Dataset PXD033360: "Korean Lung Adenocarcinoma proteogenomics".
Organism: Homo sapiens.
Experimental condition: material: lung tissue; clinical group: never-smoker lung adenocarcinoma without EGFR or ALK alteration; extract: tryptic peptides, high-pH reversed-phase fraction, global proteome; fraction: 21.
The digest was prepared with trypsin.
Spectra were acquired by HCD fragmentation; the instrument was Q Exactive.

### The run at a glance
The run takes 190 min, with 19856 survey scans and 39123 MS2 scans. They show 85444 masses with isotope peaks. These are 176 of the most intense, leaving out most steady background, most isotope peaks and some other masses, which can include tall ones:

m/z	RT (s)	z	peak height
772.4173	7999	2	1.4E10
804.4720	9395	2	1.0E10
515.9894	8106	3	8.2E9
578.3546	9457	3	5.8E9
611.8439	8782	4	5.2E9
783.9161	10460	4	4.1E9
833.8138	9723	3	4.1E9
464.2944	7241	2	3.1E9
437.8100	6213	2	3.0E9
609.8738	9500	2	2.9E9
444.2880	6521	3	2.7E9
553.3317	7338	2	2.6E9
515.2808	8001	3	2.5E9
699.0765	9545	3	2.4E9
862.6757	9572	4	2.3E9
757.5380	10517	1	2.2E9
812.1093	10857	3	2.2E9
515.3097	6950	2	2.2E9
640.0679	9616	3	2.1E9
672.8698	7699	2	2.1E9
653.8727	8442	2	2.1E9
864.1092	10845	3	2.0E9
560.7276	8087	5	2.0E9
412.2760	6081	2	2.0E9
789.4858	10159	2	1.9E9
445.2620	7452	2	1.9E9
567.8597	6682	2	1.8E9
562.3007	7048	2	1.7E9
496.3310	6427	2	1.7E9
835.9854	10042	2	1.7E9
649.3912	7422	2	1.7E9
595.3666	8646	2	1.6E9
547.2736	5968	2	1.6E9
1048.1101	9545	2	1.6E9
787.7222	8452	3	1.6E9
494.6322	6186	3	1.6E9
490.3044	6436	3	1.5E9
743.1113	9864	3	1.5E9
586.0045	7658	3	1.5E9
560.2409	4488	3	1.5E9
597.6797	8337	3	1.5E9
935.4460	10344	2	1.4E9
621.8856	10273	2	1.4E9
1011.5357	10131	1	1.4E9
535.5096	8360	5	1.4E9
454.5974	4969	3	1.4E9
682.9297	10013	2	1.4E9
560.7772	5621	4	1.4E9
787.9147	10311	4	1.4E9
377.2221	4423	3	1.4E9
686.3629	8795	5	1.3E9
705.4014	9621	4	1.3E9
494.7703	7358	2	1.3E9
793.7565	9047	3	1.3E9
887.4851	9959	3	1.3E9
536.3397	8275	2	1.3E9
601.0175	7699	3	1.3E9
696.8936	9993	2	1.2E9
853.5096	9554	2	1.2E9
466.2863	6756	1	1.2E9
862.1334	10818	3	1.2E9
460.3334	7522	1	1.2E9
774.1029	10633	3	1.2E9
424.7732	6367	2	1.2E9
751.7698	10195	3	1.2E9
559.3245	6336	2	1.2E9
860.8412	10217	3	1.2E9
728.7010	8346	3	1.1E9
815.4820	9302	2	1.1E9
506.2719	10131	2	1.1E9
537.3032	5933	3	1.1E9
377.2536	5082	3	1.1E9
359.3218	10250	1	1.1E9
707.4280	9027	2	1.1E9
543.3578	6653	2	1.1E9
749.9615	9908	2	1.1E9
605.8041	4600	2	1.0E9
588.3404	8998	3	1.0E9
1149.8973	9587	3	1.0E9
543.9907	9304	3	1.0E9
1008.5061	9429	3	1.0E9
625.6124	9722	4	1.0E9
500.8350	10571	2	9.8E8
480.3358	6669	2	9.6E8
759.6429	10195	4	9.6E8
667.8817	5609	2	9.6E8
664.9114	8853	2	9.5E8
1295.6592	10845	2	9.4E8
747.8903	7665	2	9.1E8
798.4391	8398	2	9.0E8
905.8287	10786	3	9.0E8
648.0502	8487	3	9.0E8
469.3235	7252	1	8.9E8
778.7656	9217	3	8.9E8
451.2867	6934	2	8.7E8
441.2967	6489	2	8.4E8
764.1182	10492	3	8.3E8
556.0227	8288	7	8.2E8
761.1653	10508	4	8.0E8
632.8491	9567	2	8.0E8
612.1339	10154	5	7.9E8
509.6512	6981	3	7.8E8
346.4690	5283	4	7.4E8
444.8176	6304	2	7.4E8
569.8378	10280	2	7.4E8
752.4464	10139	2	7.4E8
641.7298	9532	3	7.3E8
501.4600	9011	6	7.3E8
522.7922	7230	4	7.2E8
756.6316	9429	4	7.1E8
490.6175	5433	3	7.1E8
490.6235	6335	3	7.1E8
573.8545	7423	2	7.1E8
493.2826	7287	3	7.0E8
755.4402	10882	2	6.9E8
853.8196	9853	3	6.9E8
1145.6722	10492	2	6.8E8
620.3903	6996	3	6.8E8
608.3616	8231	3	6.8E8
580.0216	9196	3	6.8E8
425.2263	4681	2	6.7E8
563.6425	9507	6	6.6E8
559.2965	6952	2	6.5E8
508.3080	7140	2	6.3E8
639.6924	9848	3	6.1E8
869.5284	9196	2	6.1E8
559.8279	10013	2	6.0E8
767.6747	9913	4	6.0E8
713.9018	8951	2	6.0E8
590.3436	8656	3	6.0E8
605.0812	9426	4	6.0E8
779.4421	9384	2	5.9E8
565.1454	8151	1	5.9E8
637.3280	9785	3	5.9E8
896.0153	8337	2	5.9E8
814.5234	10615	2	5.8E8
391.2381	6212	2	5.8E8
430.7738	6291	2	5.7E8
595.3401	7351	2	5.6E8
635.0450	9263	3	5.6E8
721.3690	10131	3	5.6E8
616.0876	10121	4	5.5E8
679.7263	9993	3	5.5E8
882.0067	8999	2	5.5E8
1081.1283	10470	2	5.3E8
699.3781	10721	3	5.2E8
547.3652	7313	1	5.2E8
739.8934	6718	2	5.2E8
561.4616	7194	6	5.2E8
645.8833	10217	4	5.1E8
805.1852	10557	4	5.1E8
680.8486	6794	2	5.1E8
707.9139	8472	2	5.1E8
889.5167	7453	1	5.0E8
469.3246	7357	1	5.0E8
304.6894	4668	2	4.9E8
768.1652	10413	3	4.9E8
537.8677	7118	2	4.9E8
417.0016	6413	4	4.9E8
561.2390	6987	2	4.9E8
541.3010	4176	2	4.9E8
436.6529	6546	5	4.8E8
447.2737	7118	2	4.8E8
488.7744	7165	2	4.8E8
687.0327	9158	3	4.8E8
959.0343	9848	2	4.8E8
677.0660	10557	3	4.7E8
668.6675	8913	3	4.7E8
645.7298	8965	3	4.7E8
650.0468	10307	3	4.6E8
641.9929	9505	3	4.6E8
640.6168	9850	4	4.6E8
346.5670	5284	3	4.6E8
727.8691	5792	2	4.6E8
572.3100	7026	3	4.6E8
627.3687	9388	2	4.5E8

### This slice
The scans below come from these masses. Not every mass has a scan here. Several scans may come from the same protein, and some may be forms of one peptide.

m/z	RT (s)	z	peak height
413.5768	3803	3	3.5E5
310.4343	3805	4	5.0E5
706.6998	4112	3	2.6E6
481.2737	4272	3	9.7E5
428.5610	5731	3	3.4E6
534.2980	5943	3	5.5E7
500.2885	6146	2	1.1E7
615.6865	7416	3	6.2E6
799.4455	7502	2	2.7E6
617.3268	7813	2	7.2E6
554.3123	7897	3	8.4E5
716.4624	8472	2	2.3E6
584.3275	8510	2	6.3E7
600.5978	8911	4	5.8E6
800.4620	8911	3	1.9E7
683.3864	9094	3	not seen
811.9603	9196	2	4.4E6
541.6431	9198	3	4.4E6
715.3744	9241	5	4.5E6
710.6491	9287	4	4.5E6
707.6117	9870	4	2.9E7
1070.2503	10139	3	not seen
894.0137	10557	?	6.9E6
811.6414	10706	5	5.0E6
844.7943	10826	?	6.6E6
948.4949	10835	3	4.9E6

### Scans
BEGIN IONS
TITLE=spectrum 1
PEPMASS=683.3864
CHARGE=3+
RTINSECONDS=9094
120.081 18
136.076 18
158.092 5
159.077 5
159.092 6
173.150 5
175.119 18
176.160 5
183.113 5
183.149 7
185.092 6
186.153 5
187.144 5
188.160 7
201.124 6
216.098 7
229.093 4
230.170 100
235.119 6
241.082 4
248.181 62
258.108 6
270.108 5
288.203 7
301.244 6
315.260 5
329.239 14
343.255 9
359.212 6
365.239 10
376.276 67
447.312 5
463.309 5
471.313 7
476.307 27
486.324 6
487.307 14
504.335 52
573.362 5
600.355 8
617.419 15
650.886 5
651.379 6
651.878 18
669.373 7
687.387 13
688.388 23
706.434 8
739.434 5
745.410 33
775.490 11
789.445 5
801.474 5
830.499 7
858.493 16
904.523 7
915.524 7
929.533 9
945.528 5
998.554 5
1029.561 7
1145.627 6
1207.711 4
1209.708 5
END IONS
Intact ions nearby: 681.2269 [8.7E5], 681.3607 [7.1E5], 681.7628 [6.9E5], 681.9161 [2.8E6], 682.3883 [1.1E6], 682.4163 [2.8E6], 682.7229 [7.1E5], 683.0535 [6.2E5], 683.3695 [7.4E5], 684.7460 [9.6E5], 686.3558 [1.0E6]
First choice: [TMT6plex]-VFPN[Deamidated]GLASQEGTIQK[TMT6plex] 0.99
Protein: Pro-interleukin-16 (IL16, Q14005)
Identified fragments: 376.276 y1; 504.335 y2; 617.419 y3; 775.490 y5; 904.523 y6; 329.239 b1; 476.307 b2; 573.362 b3; 688.388 b4; 745.410 b5; 858.493 b6; 929.533 b7; 486.324 y2-H2O; 487.307 y2-NH3; 998.554 b8-H2O; 301.244 a1; 830.499 a6; 159.077 int(AS); 216.098 int(SQ); 258.108 int(QE); 270.108 int(PN[Deamidated]G); 120.081 immonium F; 230.170 whole tag

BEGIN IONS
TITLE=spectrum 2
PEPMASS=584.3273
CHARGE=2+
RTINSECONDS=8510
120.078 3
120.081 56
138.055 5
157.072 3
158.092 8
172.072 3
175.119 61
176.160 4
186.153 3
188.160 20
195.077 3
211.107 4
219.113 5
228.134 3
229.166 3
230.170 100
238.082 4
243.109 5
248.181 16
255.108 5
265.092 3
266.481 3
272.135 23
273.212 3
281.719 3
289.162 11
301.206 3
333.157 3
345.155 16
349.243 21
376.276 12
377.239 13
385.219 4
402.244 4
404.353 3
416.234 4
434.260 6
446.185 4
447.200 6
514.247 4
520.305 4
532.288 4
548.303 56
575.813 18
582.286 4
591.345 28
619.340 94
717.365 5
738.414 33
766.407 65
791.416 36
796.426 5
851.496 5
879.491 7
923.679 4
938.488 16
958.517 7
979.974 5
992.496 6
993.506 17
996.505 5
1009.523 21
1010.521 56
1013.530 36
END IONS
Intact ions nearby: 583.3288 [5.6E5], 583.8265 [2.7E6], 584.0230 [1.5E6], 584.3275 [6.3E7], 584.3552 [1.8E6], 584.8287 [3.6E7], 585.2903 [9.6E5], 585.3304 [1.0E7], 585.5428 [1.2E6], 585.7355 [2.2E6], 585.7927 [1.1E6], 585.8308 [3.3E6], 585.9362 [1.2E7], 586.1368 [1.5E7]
First choice: [TMT6plex]-FGNAFLNR 0.99
Protein: EH domain-containing protein 4 (EHD4, Q9H223) (or a close relative)
Identified fragments: 175.119 y1; 289.162 y2; 402.244 y3; 791.416 y7; 377.239 b1; 434.260 b2; 548.303 b3; 619.340 b4; 766.407 b5; 879.491 b6; 158.092 y1-NH3; 272.135 y2-NH3; 385.219 y3-NH3; 532.288 y4-NH3; 717.365 y6-NH3; 349.243 a1; 520.305 a3; 591.345 a4; 738.414 a5; 851.496 a6; 575.813 precursor-NH3^2; 172.072 int(GN); 219.113 int(AF); 228.134 int(LN); 243.109 int(GNA); 333.157 int(NAF); 120.081 immonium F; 230.170 whole tag

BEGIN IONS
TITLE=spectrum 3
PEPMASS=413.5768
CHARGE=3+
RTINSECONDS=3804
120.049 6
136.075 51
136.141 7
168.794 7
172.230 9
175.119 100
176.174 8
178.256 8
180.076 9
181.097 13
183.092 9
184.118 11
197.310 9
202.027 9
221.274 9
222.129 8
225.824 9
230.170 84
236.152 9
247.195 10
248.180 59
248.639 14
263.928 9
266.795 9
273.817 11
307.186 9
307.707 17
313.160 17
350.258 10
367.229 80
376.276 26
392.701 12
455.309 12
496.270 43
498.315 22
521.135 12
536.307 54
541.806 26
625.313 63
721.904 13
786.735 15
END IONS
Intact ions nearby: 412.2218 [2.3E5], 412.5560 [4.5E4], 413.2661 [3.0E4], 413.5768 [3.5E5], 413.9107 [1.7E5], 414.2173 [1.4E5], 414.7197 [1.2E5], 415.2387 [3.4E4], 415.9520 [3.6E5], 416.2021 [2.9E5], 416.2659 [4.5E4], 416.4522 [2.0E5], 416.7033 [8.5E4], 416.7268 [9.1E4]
First choice: [TMT6plex]-HEEVIARR 0.70; or none of these 0.30
Protein: Peptide-N(4)-(N-acetyl-beta-glucosaminyl)asparagine amidase (NGLY1, Q96IV0), if the peptide is right
Identified fragments: 175.119 y1; 307.707 y5^2; 367.229 b1; 184.118 b1^2; 496.270 b2; 248.639 b2^2; 625.313 b3; 313.160 b3^2; 498.315 y4-NH3; 230.170 whole tag

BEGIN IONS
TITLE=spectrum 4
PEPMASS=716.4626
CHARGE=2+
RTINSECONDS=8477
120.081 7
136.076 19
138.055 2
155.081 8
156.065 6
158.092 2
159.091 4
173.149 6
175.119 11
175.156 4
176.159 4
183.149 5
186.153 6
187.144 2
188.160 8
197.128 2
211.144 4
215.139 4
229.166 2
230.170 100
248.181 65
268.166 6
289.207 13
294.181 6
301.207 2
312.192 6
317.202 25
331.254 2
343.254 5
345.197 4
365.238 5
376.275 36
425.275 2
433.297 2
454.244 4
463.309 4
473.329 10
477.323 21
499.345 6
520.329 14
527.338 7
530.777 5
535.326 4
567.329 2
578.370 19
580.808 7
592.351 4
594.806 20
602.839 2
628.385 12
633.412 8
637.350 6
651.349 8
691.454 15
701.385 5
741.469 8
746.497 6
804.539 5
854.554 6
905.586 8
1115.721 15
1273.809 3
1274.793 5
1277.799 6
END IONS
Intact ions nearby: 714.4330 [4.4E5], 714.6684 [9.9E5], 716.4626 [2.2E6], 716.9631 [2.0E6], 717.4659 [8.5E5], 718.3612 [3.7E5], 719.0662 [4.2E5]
First choice: [TMT6plex]-SPITIITTK[TMT6plex] 0.99
Protein: Host cell factor 1 (HCFC1, P51610)
Identified fragments: 376.275 y1; 477.323 y2; 578.370 y3; 691.454 y4; 804.539 y5; 905.586 y6; 1115.721 y8; 317.202 b1; 527.338 b3; 628.385 b4; 741.469 b5; 854.554 b6; 289.207 a1; 499.345 a3; 294.181 int(PIT-H2O); 312.192 int(PIT); 425.275 int(PITI); 230.170 whole tag

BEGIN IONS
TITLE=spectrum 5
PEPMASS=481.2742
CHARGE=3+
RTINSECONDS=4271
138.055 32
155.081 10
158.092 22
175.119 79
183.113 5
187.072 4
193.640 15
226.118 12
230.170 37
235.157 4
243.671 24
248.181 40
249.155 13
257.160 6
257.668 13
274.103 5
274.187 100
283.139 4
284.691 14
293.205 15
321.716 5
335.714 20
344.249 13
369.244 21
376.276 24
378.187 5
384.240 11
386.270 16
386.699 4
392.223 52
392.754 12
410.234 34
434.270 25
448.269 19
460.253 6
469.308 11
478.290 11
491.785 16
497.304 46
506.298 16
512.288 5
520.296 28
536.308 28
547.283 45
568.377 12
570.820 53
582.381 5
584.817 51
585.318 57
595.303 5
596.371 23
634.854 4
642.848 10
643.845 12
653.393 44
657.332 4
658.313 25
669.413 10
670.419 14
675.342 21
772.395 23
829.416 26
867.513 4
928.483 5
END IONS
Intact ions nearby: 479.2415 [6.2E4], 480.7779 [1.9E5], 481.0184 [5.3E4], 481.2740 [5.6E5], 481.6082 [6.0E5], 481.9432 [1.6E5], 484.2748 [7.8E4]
First choice: [TMT6plex]-RQVGPQSGEVR 0.99
Protein: Methyl-CpG-binding domain protein 1 (MBD1, Q9UIS9)
Identified fragments: 175.119 y1; 274.187 y2; 460.253 y4; 547.283 y5; 675.342 y6; 772.395 y7; 386.699 y7^2; 829.416 y8; 928.483 y9; 386.270 b1; 193.640 b1^2; 257.668 b2^2; 670.419 b4; 335.714 b4^2; 384.240 b5^2; 448.269 b6^2; 491.785 b7^2; 520.296 b8^2; 584.817 b9^2; 158.092 y1-NH3; 257.160 y2-NH3; 657.332 y6-H2O; 658.313 y6-NH3; 378.187 y7-NH3^2; 497.304 b2-NH3; 249.155 b2-NH3^2; 596.371 b3-NH3; 653.393 b4-NH3; 155.081 int(GP); 187.072 int(GE); 226.118 int(PQ); 274.103 int(SGE); 283.139 int(GPQ); 230.170 whole tag; 585.318 b9^2 13C

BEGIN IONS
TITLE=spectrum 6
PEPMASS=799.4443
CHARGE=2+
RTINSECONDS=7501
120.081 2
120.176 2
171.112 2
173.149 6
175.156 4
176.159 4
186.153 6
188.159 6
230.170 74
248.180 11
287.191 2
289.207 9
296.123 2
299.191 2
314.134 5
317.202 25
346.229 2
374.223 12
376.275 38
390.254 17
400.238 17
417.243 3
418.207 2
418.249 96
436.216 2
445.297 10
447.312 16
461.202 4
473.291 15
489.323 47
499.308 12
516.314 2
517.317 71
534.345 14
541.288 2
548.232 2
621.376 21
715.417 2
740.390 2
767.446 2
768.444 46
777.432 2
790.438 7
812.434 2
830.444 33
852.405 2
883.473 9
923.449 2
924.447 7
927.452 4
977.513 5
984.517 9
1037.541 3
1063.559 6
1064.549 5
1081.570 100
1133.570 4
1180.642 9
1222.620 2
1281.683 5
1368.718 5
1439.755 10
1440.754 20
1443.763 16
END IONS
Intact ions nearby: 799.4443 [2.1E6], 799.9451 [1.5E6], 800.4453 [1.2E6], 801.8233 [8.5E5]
First choice: [TMT6plex]-STVPTDFSSAK[TMT6plex] 0.99
Protein: Leukocyte surface antigen CD47 (CD47, Q08722)
Identified fragments: 376.275 y1; 447.312 y2; 534.345 y3; 621.376 y4; 768.444 y5; 883.473 y6; 984.517 y7; 1081.570 y8; 541.288 y8^2; 1180.642 y9; 1281.683 y10; 317.202 b1; 418.249 b2; 517.317 b3; 715.417 b5; 830.444 b6; 977.513 b7; 1064.549 b8; 1222.620 b10; 1063.559 y8-H2O; 400.238 b2-H2O; 499.308 b3-H2O; 812.434 b6-H2O; 1133.570 b9-H2O; 289.207 a1; 390.254 a2; 489.323 a3; 790.438 precursor-H2O^2; 296.123 int(PTD-H2O); 314.134 int(PTD); 461.202 int(PTDF); 548.232 int(PTDFS); 120.081 immonium F; 230.170 whole tag

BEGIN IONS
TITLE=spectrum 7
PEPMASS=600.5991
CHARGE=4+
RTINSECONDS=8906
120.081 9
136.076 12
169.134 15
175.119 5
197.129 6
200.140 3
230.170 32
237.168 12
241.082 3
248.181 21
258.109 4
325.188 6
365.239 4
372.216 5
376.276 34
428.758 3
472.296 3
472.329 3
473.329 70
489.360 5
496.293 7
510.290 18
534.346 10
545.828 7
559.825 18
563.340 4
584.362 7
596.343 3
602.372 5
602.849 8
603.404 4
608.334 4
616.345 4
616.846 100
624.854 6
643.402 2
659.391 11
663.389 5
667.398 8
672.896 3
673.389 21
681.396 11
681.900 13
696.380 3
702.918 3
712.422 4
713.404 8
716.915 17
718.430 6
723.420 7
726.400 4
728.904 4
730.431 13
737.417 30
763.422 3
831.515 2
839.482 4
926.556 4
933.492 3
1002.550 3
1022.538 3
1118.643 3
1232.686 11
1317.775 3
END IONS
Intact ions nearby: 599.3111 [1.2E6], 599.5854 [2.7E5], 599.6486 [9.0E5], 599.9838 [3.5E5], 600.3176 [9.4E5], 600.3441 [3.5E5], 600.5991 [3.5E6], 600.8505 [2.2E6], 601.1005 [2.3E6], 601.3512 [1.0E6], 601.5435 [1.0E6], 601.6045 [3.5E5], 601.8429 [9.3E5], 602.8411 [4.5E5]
First choice: [TMT6plex]-EIRDLYVNIQPVQEPK[TMT6plex] 0.99
Protein: RNA 3'-terminal phosphate cyclase (RTCA, O00442)
Identified fragments: 376.276 y1; 473.329 y2; 237.168 y2^2; 602.372 y3; 730.431 y4; 926.556 y6; 472.296 b2; 372.216 b4^2; 428.758 b5^2; 510.290 b6^2; 1118.643 b7; 559.825 b7^2; 1232.686 b8; 616.846 b8^2; 673.389 b9^2; 737.417 b10^2; 584.362 y3-H2O; 712.422 y4-H2O; 713.404 y4-NH3; 681.900 y10-H2O^2; 726.400 b4-NH3; 839.482 b5-NH3; 1002.550 b6-NH3; 608.334 b8-NH3^2; 728.904 b10-NH3^2; 596.343 precursor-NH3^4; 169.134 int(PV-CO); 197.129 int(PV); 258.109 int(QE); 325.188 int(QPV); 136.076 immonium Y; 230.170 whole tag

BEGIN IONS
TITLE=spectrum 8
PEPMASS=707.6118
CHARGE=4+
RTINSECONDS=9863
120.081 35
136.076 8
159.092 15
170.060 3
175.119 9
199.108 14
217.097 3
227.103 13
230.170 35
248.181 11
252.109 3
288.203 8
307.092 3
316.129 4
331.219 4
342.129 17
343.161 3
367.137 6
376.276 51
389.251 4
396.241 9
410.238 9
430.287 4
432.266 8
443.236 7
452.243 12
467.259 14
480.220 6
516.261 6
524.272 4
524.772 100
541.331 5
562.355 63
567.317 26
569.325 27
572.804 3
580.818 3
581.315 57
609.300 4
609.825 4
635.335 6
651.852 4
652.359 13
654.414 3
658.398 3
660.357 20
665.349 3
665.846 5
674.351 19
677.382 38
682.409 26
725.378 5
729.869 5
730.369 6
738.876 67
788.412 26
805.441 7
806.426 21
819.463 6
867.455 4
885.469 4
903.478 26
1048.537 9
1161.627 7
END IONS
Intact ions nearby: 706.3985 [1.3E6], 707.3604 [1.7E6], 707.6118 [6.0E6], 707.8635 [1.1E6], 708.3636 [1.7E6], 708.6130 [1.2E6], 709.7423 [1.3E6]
First choice: [TMT6plex]-TTHLHNDLWEVFSNPEDWK[TMT6plex] isolated at M+1 0.98
Protein: Procollagen-lysine,2-oxoglutarate 5-dioxygenase 1 (PLOD1, Q02809)
Identified fragments: 376.276 y1; 562.355 y2; 677.382 y3; 806.426 y4; 903.478 y5; 452.243 y5^2; 331.219 b1; 432.266 b2; 569.325 b3; 682.409 b4; 819.463 b5; 410.238 b5^2; 467.259 b6^2; 1048.537 b7; 524.772 b7^2; 1161.627 b8; 581.315 b8^2; 674.351 b9^2; 738.876 b10^2; 788.412 b11^2; 660.357 y3-NH3; 885.469 y5-H2O; 443.236 y5-H2O^2; 516.261 b7-NH3^2; 572.804 b8-NH3^2; 665.349 b9-H2O^2; 665.846 b9-NH3^2; 729.869 b10-H2O^2; 730.369 b10-NH3^2; 541.331 a3; 654.414 a4; 199.108 int(PE-CO); 227.103 int(PE); 252.109 int(HN); 316.129 int(WE); 342.129 int(PED); 343.161 int(NDL); 367.137 int(HND); 480.220 int(LHND); 120.081 immonium F; 159.092 immonium W; 230.170 whole tag

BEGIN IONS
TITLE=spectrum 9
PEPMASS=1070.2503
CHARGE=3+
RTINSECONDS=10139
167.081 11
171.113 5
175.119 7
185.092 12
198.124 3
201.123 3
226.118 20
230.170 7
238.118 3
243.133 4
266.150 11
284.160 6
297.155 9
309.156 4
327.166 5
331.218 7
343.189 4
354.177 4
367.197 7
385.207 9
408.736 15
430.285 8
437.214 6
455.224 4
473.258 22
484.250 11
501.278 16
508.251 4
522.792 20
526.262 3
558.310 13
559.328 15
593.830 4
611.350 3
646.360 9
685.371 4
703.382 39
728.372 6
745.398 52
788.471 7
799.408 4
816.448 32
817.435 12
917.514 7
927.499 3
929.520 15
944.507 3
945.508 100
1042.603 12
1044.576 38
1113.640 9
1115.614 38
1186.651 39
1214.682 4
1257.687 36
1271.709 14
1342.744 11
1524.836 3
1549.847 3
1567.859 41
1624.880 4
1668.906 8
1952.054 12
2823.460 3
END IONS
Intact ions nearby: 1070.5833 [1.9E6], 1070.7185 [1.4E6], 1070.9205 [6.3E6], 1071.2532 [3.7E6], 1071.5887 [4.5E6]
First choice: [TMT6plex]-TVESGLEVAAAPSVTPQAGTALLAPFPTQR 0.99
Protein: Host cell factor 1 (HCFC1, P51610)
Identified fragments: 175.119 y1; 501.278 y4; 745.398 y6; 929.520 y8; 1042.603 y9; 1113.640 y10; 1214.682 y11; 1271.709 y12; 1342.744 y13; 1567.859 y15; 1668.906 y16; 1952.054 y19; 331.218 b1; 430.285 b2; 559.328 b3; 646.360 b4; 703.382 b5; 945.508 b7; 1044.576 b8; 1115.614 b9; 1186.651 b10; 1257.687 b11; 484.250 y4-NH3; 728.372 y6-NH3; 799.408 y7-NH3; 1549.847 y15-H2O; 685.371 b5-H2O; 927.499 b7-H2O; 917.514 a7; 167.081 int(PS-H2O); 171.113 int(GL); 185.092 int(PS); 198.124 int(PQ-CO); 201.123 int(VT); 226.118 int(PQ); 243.133 int(LE); 266.150 int(PSV-H2O); 284.160 int(PSV); 297.155 int(PQA); 309.156 int(TPQ-H2O); 327.166 int(TPQ); 354.177 int(PQAG); 385.207 int(PSVT); 455.224 int(PQAGT); 526.262 int(PQAGTA); 230.170 whole tag

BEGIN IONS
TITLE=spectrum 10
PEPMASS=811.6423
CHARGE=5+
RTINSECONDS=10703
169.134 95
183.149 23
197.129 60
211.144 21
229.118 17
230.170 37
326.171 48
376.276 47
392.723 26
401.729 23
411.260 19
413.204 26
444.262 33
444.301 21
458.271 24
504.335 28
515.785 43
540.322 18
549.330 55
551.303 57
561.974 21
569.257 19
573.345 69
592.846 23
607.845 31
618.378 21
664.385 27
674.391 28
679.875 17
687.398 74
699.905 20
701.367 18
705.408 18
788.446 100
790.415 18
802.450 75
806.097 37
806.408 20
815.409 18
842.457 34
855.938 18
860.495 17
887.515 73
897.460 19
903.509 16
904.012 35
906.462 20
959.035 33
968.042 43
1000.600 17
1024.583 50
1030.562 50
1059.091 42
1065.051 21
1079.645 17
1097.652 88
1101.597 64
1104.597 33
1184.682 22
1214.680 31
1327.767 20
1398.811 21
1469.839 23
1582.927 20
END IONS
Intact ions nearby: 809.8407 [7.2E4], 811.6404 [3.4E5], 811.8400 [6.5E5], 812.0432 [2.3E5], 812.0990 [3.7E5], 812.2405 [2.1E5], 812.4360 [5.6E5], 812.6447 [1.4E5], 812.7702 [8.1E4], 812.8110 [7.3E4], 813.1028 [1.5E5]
First choice: [TMT6plex]-TLETQLDALLAALHSQIC[Carbamidomethyl]VPVESSSPLVM[Oxidation]SNQK[TMT6plex] 0.90
Protein: Maestro heat-like repeat-containing protein family member 1 (MROH1, Q8NDA8)
Identified fragments: 376.276 y1; 504.335 y2; 618.378 y3; 705.408 y4; 444.301 b2; 573.345 b3; 674.391 b4; 802.450 b5; 1030.562 b7; 1101.597 b8; 1214.680 b9; 1327.767 b10; 1398.811 b11; 1469.839 b12; 1582.927 b13; 860.495 b14^2; 904.012 b15^2; 968.042 b16^2; 1024.583 b17^2; 1104.597 b18^2; 687.398 y4-H2O; 788.446 y5-CH4SO; 887.515 y6-CH4SO; 1000.600 y7-CH4SO; 1097.652 y8-CH4SO; 1184.682 y9-CH4SO; 959.035 b16-H2O^2; 326.171 int(PVE); 413.204 int(PVES); 230.170 whole tag

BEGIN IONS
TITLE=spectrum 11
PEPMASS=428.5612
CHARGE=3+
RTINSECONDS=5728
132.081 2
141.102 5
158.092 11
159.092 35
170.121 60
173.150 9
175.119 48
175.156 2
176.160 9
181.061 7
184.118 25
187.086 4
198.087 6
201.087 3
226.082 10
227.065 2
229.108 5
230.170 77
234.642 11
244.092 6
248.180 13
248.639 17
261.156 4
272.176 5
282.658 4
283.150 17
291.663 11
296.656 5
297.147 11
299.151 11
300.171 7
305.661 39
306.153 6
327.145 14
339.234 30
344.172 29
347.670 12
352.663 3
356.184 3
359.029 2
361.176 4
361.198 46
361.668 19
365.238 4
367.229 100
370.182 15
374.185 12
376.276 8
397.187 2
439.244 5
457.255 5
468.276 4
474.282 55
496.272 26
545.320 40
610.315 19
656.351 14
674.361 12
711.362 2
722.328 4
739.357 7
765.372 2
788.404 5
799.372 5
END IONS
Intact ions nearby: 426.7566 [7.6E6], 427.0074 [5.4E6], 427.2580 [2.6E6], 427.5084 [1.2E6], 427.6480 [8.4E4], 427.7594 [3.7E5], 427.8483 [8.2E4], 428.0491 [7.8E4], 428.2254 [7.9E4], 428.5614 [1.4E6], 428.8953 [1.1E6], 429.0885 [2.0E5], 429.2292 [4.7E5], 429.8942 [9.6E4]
First choice: [TMT6plex]-HENEALWR 0.99
Protein: Heat shock factor protein 1 (HSF1, Q00613)
Identified fragments: 175.119 y1; 361.198 y2; 474.282 y3; 545.320 y4; 674.361 y5; 788.404 y6; 367.229 b1; 184.118 b1^2; 496.272 b2; 248.639 b2^2; 610.315 b3; 305.661 b3^2; 739.357 b4; 370.182 b4^2; 158.092 y1-NH3; 344.172 y2-NH3; 457.255 y3-NH3; 656.351 y5-H2O; 296.656 b3-H2O^2; 297.147 b3-NH3^2; 722.328 b4-NH3; 361.176 b4-H2O^2; 361.668 b4-NH3^2; 397.187 b5-NH3^2; 339.234 a1; 468.276 a2; 711.362 a4; 201.087 int(EA); 226.082 int(EN-H2O); 244.092 int(EN); 272.176 int(LW-CO); 300.171 int(LW); 159.092 immonium W; 230.170 whole tag

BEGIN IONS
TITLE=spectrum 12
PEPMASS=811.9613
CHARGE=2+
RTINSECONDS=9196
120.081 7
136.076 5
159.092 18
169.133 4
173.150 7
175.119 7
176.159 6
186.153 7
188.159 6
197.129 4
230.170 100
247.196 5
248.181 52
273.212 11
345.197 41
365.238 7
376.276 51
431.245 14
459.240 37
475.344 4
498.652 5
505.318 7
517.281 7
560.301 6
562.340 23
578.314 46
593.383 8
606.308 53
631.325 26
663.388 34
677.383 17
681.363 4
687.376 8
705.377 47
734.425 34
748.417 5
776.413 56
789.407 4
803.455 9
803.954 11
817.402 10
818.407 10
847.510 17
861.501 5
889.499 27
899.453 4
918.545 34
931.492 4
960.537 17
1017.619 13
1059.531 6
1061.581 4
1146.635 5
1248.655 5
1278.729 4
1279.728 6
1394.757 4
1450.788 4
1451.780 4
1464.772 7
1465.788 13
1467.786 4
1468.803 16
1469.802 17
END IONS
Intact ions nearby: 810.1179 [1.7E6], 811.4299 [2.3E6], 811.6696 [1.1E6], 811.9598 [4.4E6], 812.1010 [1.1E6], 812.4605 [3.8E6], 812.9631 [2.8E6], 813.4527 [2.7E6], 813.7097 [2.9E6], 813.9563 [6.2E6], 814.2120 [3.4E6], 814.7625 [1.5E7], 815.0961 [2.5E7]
First choice: [TMT6plex]-DNFVALATGEK[TMT6plex] 0.99
Protein: Peptidyl-prolyl cis-trans isomerase B (PPIB, P23284)
Identified fragments: 376.276 y1; 505.318 y2; 562.340 y3; 663.388 y4; 734.425 y5; 847.510 y6; 918.545 y7; 1017.619 y8; 1278.729 y10; 345.197 b1; 459.240 b2; 606.308 b3; 705.377 b4; 776.413 b5; 889.499 b6; 960.537 b7; 1061.581 b8; 431.245 a2; 578.314 a3; 677.383 a4; 748.417 a5; 861.501 a6; 803.455 precursor-NH3^2; 120.081 immonium F; 230.170 whole tag; 803.954 precursor-NH3^2 13C; 1279.728 y10 13C

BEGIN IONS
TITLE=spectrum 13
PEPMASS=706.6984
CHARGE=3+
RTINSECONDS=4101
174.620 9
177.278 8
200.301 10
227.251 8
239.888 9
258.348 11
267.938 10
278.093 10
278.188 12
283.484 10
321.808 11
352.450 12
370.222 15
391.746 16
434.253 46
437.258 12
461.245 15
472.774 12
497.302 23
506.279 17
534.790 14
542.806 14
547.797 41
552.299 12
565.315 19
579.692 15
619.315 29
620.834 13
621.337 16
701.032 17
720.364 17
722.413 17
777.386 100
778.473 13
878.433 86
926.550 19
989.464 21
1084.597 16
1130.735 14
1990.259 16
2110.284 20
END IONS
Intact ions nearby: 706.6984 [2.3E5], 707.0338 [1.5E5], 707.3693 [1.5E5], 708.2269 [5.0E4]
First choice: [TMT6plex]-RGAPAGAGSGTQTGTGTGTGAR 0.90
Protein: Tyrosine-protein phosphatase non-receptor type 18 (PTPN18, Q99952)
Identified fragments: 461.245 y5; 619.315 y7; 720.364 y8; 777.386 y9; 878.433 y10; 370.222 b6^2; 434.253 b8^2; 506.279 b10^2; 620.834 b12^2; 989.464 y11-NH3; 497.302 b3-NH3; 722.413 b6-NH3; 547.797 b11-H2O^2; 701.032 precursor-NH3^3; 621.337 b12^2 13C

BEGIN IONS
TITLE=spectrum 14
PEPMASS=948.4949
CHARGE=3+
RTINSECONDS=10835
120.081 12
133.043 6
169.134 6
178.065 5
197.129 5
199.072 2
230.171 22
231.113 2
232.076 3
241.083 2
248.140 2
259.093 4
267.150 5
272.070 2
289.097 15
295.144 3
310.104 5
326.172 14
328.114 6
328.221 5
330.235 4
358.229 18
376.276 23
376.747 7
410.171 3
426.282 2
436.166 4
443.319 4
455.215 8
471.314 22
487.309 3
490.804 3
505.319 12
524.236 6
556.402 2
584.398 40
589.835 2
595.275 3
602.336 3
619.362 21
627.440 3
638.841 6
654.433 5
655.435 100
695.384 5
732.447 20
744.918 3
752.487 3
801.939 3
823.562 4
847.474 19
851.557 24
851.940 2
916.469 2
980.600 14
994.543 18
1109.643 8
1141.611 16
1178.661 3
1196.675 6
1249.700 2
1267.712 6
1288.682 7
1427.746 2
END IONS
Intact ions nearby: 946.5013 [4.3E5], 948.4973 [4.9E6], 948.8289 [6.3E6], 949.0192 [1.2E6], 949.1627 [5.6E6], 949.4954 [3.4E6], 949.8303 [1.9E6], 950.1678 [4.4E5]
First choice: [TMT6plex]-QILAPVEESAC[Carbamidomethyl]QFFFDLNEK[TMT6plex] 0.99
Protein: CWF19-like protein 1 (CWF19L1, Q69YN2)
Identified fragments: 376.276 y1; 505.319 y2; 619.362 y3; 732.447 y4; 847.474 y5; 994.543 y6; 1141.611 y7; 1288.682 y8; 358.229 b1; 471.314 b2; 584.398 b3; 655.435 b4; 752.487 b5; 851.557 b6; 980.600 b7; 1109.643 b8; 1196.675 b9; 1267.712 b10; 1427.746 b11; 487.309 y2-H2O; 602.336 y3-NH3; 1178.661 b9-H2O; 1249.700 b10-H2O; 330.235 a1; 443.319 a2; 556.402 a3; 627.440 a4; 823.562 a6; 169.134 int(PV-CO); 197.129 int(PV); 232.076 int(AC[Carbamidomethyl]); 241.083 int(EE-H2O); 259.093 int(EE); 267.150 int(FF-CO); 289.097 int(C[Carbamidomethyl]Q); 295.144 int(FF); 326.172 int(PVE); 410.171 int(FFD); 436.166 int(C[Carbamidomethyl]QF); 455.215 int(PVEE); 120.081 immonium F; 133.043 immonium C(cam); 230.171 whole tag

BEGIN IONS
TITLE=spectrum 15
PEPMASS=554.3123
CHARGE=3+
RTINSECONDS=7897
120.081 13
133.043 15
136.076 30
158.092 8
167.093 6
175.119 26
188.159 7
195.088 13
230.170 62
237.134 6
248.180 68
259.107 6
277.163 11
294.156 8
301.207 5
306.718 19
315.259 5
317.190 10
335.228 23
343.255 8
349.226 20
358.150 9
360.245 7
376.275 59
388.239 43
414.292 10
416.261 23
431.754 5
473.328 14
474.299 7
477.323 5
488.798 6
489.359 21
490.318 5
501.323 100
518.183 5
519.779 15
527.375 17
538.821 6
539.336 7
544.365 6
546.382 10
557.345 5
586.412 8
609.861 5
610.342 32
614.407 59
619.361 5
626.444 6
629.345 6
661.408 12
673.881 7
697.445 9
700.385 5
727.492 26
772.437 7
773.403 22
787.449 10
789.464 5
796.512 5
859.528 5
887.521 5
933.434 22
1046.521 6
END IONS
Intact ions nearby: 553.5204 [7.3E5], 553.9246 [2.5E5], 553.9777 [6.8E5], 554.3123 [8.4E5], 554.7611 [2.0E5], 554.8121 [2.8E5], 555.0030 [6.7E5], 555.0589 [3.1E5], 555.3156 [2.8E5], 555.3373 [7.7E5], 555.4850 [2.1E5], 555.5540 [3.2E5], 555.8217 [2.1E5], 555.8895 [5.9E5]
First choice: [TMT6plex]-SALILC[Carbamidomethyl]YGHVAAR isolated at M+1 0.99
Protein: Maestro heat-like repeat-containing protein family member 1 (MROH1, Q8NDA8)
Identified fragments: 175.119 y1; 317.190 y3; 416.261 y4; 277.163 y5^2; 610.342 y6; 773.403 y7; 933.434 y8; 1046.521 y9; 388.239 b2; 501.323 b3; 614.407 b4; 727.492 b5; 887.521 b6; 158.092 y1-NH3; 360.245 a2; 473.328 a3; 586.412 a4; 859.528 a6; 167.093 int(GH-CO); 195.088 int(GH); 237.134 int(HV); 294.156 int(GHV); 358.150 int(YGH); 518.183 int(C[Carbamidomethyl]YGH); 133.043 immonium C(cam); 136.076 immonium Y; 230.170 whole tag

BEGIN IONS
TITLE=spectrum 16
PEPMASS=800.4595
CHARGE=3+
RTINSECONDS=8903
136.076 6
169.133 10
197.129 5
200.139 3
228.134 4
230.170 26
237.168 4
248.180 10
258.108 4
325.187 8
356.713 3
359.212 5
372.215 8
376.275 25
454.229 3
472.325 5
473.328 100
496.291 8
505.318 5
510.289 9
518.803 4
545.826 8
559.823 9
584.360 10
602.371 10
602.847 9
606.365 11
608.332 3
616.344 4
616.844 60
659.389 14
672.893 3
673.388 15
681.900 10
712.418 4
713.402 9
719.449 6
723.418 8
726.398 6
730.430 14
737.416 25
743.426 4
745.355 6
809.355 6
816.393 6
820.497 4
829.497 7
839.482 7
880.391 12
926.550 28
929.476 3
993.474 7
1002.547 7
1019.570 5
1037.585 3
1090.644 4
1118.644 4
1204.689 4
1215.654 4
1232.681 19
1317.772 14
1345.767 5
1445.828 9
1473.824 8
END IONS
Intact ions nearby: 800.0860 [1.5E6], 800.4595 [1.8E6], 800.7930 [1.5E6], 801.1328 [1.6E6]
The same neutral mass as scan 7, in a different charge state and at about the same time. Shared peaks include that scan's b9^2, b10^2, y1, y2, y2^2, y3, y4 and y6.
First choice: [TMT6plex]-EIRDLYVNIQPVQEPK[TMT6plex] 0.99
Protein: RNA 3'-terminal phosphate cyclase (RTCA, O00442)
Identified fragments: 376.275 y1; 473.328 y2; 237.168 y2^2; 602.371 y3; 730.430 y4; 829.497 y5; 926.550 y6; 359.212 b1; 743.426 b4; 372.215 b4^2; 1019.570 b6; 510.289 b6^2; 1118.644 b7; 559.823 b7^2; 1232.681 b8; 616.844 b8^2; 1345.767 b9; 673.388 b9^2; 1473.824 b10; 737.416 b10^2; 584.360 y3-H2O; 712.418 y4-H2O; 713.402 y4-NH3; 356.713 y4-H2O^2; 1037.585 y7-NH3; 518.803 y7-H2O^2; 681.900 y10-H2O^2; 726.398 b4-NH3; 839.482 b5-NH3; 1002.547 b6-NH3; 1215.654 b8-NH3; 608.332 b8-NH3^2; 1090.644 a7; 1204.689 a8; 1317.772 a9; 1445.828 a10; 169.133 int(PV-CO); 197.129 int(PV); 200.139 int(NI-CO); 228.134 int(NI); 258.108 int(QE); 325.187 int(QPV); 454.229 int(PVQE); 136.076 immonium Y; 230.170 whole tag

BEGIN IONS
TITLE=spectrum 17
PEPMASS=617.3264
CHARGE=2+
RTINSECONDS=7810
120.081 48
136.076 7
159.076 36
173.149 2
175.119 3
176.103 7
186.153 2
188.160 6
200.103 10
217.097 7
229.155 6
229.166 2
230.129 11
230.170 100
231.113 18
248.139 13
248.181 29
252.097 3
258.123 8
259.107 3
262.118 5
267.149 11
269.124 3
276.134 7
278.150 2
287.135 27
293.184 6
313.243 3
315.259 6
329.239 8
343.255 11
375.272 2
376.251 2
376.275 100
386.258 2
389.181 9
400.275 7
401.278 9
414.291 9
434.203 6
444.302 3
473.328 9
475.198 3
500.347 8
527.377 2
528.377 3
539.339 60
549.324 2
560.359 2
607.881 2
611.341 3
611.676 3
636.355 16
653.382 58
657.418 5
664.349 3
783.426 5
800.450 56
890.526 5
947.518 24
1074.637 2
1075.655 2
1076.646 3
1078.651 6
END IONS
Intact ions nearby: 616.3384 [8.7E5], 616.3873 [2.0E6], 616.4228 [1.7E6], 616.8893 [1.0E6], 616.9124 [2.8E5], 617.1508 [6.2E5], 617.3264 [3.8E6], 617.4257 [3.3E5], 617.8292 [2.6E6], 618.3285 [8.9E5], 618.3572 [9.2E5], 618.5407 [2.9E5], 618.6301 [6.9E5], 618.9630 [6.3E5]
First choice: SAQFFNYK[TMT6plex] 0.99
Protein: Procollagen-lysine,2-oxoglutarate 5-dioxygenase 1 (PLOD1, Q02809)
Identified fragments: 376.275 y1; 539.339 y2; 653.382 y3; 800.450 y4; 947.518 y5; 159.076 b2; 287.135 b3; 434.203 b4; 636.355 y3-NH3; 783.426 y4-NH3; 269.124 b3-H2O; 200.103 int(AQ); 248.139 int(QF-CO); 262.118 int(FN); 276.134 int(QF); 120.081 immonium F; 136.076 immonium Y; 230.170 whole tag

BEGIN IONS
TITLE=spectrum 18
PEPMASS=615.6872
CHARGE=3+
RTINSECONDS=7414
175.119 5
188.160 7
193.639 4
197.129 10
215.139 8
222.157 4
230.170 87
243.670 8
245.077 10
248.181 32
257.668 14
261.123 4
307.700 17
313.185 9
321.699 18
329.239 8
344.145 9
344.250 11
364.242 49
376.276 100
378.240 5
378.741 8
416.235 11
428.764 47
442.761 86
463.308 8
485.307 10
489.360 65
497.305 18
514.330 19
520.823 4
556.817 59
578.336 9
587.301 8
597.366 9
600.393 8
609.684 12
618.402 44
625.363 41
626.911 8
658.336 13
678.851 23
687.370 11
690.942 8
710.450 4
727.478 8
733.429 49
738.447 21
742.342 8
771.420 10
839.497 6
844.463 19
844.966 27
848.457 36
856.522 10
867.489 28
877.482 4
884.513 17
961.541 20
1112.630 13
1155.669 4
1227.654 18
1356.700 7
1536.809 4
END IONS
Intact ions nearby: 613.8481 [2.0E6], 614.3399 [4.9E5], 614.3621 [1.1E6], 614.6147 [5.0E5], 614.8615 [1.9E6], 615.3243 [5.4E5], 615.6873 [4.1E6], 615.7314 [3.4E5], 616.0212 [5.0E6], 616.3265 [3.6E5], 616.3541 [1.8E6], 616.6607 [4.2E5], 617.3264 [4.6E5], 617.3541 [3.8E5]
First choice: [TMT6plex]-RQQLELDDELK[TMT6plex] 0.99
Protein: Beclin-1 (BECN1, Q14457)
Identified fragments: 376.276 y1; 489.360 y2; 618.402 y3; 733.429 y4; 848.457 y5; 961.541 y6; 193.639 b1^2; 514.330 b2; 257.668 b2^2; 321.699 b3^2; 378.240 b4^2; 884.513 b5; 442.761 b5^2; 1112.630 b7; 556.817 b7^2; 1227.654 b8; 1356.700 b9; 678.851 b9^2; 600.393 y3-H2O; 497.305 b2-NH3; 625.363 b3-NH3; 313.185 b3-NH3^2; 738.447 b4-NH3; 867.489 b5-NH3; 856.522 a5; 609.684 precursor-H2O^3; 245.077 int(DE); 344.145 int(LDD); 230.170 whole tag

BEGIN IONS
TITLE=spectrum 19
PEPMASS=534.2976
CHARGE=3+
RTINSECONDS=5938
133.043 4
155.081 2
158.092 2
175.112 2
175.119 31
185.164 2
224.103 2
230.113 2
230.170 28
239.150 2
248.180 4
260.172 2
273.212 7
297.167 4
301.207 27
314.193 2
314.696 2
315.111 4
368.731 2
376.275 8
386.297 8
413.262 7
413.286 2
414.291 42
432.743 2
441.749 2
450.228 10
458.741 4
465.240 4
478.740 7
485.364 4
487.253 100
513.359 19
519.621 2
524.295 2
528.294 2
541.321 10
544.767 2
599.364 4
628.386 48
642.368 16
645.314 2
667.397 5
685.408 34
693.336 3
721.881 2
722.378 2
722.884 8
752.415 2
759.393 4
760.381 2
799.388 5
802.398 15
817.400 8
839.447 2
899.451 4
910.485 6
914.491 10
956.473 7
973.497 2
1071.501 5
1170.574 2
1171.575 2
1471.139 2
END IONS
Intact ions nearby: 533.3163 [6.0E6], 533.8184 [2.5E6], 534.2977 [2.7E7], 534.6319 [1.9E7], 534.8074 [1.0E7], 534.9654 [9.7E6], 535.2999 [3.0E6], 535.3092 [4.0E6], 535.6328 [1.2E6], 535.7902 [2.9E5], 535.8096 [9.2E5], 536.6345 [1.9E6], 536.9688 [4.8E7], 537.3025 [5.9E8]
First choice: [TMT6plex]-ALVDGPC[Carbamidomethyl]TQVRR 0.99
Protein: Large ribosomal subunit protein eL14 (RPL14, P50914)
Identified fragments: 175.119 y1; 458.741 y7^2; 973.497 y8; 487.253 y8^2; 544.767 y9^2; 301.207 b1; 414.291 b2; 513.359 b3; 628.386 b4; 685.408 b5; 158.092 y1-NH3; 314.193 y2-NH3; 413.262 y3-NH3; 541.321 y4-NH3; 642.368 y5-NH3; 802.398 y6-NH3; 899.451 y7-NH3; 450.228 y7-NH3^2; 956.473 y8-NH3; 478.740 y8-NH3^2; 1071.501 y9-NH3; 1170.574 y10-NH3; 667.397 b5-H2O; 273.212 a1; 386.297 a2; 485.364 a3; 528.294 precursor-H2O^3; 155.081 int(GP); 230.113 int(TQ); 315.111 int(GPC[Carbamidomethyl]); 133.043 immonium C(cam); 230.170 whole tag; 1171.575 y10-NH3 13C

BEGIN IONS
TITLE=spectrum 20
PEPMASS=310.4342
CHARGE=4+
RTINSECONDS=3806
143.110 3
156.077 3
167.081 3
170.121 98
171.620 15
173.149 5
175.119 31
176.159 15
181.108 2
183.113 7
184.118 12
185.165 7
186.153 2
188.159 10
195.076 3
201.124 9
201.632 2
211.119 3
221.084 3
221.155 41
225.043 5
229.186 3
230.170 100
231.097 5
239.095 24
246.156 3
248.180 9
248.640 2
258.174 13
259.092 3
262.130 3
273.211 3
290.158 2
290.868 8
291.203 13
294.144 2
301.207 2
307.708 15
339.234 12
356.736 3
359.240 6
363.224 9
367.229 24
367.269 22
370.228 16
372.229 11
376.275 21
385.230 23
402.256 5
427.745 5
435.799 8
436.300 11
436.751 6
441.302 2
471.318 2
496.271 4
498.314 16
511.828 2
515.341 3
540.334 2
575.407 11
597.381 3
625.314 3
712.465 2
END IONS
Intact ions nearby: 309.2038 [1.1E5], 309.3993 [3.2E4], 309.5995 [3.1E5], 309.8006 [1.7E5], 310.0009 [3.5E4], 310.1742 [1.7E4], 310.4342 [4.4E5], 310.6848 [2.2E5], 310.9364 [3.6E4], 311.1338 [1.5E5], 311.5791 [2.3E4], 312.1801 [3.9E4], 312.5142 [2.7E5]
First choice: [TMT6plex]-HEEVIARR 0.99
Protein: Peptide-N(4)-(N-acetyl-beta-glucosaminyl)asparagine amidase (NGLY1, Q96IV0)
Identified fragments: 175.119 y1; 402.256 y3; 201.632 y3^2; 515.341 y4; 258.174 y4^2; 307.708 y5^2; 372.229 y6^2; 436.751 y7^2; 367.229 b1; 184.118 b1^2; 496.271 b2; 248.640 b2^2; 625.314 b3; 385.230 y3-NH3; 498.314 y4-NH3; 597.381 y5-NH3; 363.224 y6-H2O^2; 427.745 y7-H2O^2; 339.234 a1; 230.170 whole tag

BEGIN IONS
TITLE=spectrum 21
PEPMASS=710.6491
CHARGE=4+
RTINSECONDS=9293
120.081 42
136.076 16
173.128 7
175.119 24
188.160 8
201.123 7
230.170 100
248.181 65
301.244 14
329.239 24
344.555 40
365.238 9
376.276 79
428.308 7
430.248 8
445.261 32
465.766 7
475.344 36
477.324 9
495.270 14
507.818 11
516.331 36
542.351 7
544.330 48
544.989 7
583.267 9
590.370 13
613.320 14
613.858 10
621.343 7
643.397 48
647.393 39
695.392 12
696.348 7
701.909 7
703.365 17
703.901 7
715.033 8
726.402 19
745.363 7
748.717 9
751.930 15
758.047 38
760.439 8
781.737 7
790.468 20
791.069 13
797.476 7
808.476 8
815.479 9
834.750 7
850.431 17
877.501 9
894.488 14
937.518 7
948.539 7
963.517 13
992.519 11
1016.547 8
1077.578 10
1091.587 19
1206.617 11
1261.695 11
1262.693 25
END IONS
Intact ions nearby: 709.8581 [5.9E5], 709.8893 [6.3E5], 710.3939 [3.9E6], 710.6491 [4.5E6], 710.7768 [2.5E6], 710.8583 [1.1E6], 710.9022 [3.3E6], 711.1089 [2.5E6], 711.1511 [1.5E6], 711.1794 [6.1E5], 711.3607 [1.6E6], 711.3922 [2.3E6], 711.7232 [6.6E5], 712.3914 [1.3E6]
First choice: [TMT6plex]-SQVVFSAEELIYPDRRLETK[TMT6plex] isolated at M+1 0.99
Protein: Procollagen-lysine,2-oxoglutarate 5-dioxygenase 1 (PLOD1, Q02809)
Identified fragments: 376.276 y1; 477.324 y2; 516.331 y6^2; 344.555 y6^3; 703.901 y9^2; 760.439 y10^2; 544.989 y11^3; 1261.695 y19^2; 445.261 b2; 544.330 b3; 643.397 b4; 790.468 b5; 877.501 b6; 948.539 b7; 1077.578 b8; 1206.617 b9; 507.818 y6-NH3^2; 613.858 y8-NH3^2; 695.392 y9-NH3^2; 751.930 y10-NH3^2; 808.476 y11-NH3^2; 937.518 y13-NH3^2; 1016.547 y15-NH3^2; 120.081 immonium F; 136.076 immonium Y; 230.170 whole tag

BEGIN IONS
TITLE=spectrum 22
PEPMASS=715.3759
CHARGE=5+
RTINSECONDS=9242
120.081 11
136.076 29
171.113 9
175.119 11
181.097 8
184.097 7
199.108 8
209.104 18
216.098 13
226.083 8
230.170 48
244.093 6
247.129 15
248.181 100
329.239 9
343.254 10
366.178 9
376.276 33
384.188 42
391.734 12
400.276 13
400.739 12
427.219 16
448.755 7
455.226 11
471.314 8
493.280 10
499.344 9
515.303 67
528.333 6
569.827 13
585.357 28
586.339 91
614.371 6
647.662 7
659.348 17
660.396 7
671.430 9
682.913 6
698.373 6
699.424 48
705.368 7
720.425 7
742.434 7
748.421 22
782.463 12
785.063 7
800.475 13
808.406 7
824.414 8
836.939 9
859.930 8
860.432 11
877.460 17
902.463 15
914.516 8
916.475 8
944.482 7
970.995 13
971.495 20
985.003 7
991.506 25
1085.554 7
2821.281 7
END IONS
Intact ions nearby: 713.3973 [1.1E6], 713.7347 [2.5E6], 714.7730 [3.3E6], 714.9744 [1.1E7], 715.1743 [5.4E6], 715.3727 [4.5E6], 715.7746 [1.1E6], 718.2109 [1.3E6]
First choice: [TMT6plex]-IQGGYENVPTIDIHMNQIGFEREWHK[TMT6plex] isolated at M+3 0.99
Protein: Procollagen-lysine,2-oxoglutarate 5-dioxygenase 1 (PLOD1, Q02809)
Identified fragments: 376.276 y1; 659.348 y8^2; 836.939 y11^2; 902.463 y12^2; 970.995 y13^2; 647.662 y13^3; 343.254 b1; 471.314 b2; 528.333 b3; 585.357 b4; 748.421 b5; 877.460 b6; 991.506 b7; 860.432 b6-NH3; 720.425 a5; 366.178 int(DIH); 427.219 int(PTID); 120.081 immonium F; 136.076 immonium Y; 230.170 whole tag; 971.495 y13^2 13C

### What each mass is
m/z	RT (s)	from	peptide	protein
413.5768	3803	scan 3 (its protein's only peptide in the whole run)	[TMT6plex]-HEEVIARR (uncertain)	NGLY1, if the peptide is right (rests on one peptide)
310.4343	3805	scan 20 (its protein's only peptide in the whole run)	[TMT6plex]-HEEVIARR	NGLY1 (rests on one peptide)
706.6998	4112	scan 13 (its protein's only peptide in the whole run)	[TMT6plex]-RGAPAGAGSGTQTGTGTGTGAR	PTPN18 (rests on one peptide)
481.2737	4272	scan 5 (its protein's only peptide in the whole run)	[TMT6plex]-RQVGPQSGEVR	MBD1 (rests on one peptide)
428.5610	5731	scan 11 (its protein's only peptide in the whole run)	[TMT6plex]-HENEALWR	HSF1 (rests on one peptide)
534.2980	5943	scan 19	[TMT6plex]-ALVDGPC[Carbamidomethyl]TQVRR	RPL14
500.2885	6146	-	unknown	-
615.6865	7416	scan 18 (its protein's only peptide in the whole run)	[TMT6plex]-RQQLELDDELK[TMT6plex]	BECN1 (rests on one peptide)
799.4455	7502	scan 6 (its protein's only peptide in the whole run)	[TMT6plex]-STVPTDFSSAK[TMT6plex]	CD47 (rests on one peptide)
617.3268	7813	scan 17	SAQFFNYK[TMT6plex]	PLOD1
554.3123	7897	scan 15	[TMT6plex]-SALILC[Carbamidomethyl]YGHVAAR isolated at M+1	MROH1
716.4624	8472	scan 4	[TMT6plex]-SPITIITTK[TMT6plex]	HCFC1
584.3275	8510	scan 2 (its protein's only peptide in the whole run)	[TMT6plex]-FGNAFLNR	EHD4 (or a close relative) (rests on one peptide)
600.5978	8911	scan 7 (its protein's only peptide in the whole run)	[TMT6plex]-EIRDLYVNIQPVQEPK[TMT6plex]	RTCA (rests on one peptide)
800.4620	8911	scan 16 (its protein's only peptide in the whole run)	[TMT6plex]-EIRDLYVNIQPVQEPK[TMT6plex]	RTCA (rests on one peptide)
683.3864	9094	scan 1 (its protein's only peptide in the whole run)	[TMT6plex]-VFPN[Deamidated]GLASQEGTIQK[TMT6plex]	IL16 (rests on one peptide)
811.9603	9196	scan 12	[TMT6plex]-DNFVALATGEK[TMT6plex]	PPIB
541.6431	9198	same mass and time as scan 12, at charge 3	[TMT6plex]-DNFVALATGEK[TMT6plex]	PPIB
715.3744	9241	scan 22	[TMT6plex]-IQGGYENVPTIDIHMNQIGFEREWHK[TMT6plex] isolated at M+3	PLOD1
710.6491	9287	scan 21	[TMT6plex]-SQVVFSAEELIYPDRRLETK[TMT6plex] isolated at M+1	PLOD1
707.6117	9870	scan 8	[TMT6plex]-TTHLHNDLWEVFSNPEDWK[TMT6plex] isolated at M+1	PLOD1
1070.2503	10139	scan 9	[TMT6plex]-TVESGLEVAAAPSVTPQAGTALLAPFPTQR	HCFC1
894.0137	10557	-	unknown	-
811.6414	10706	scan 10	[TMT6plex]-TLETQLDALLAALHSQIC[Carbamidomethyl]VPVESSSPLVM[Oxidation]SNQK[TMT6plex]	MROH1
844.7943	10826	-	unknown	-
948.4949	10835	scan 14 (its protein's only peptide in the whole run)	[TMT6plex]-QILAPVEESAC[Carbamidomethyl]QFFFDLNEK[TMT6plex]	CWF19L1 (rests on one peptide)

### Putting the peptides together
- Scans 4 and 9: 2 peptides of Host cell factor 1 (HCFC1, P51610). These scans cover residues 794-802 and 1386-1415 of its 2035 residues.
- Scans 8, 17, 21 and 22: 4 peptides of Procollagen-lysine,2-oxoglutarate 5-dioxygenase 1 (PLOD1, Q02809). These scans cover residues 47-54, 122-141, 513-531 and 589-614 of its 727 residues.
- Scans 10 and 15: 2 peptides of Maestro heat-like repeat-containing protein family member 1 (MROH1, Q8NDA8). These scans cover residues 301-333 and 738-750 of its 1641 residues.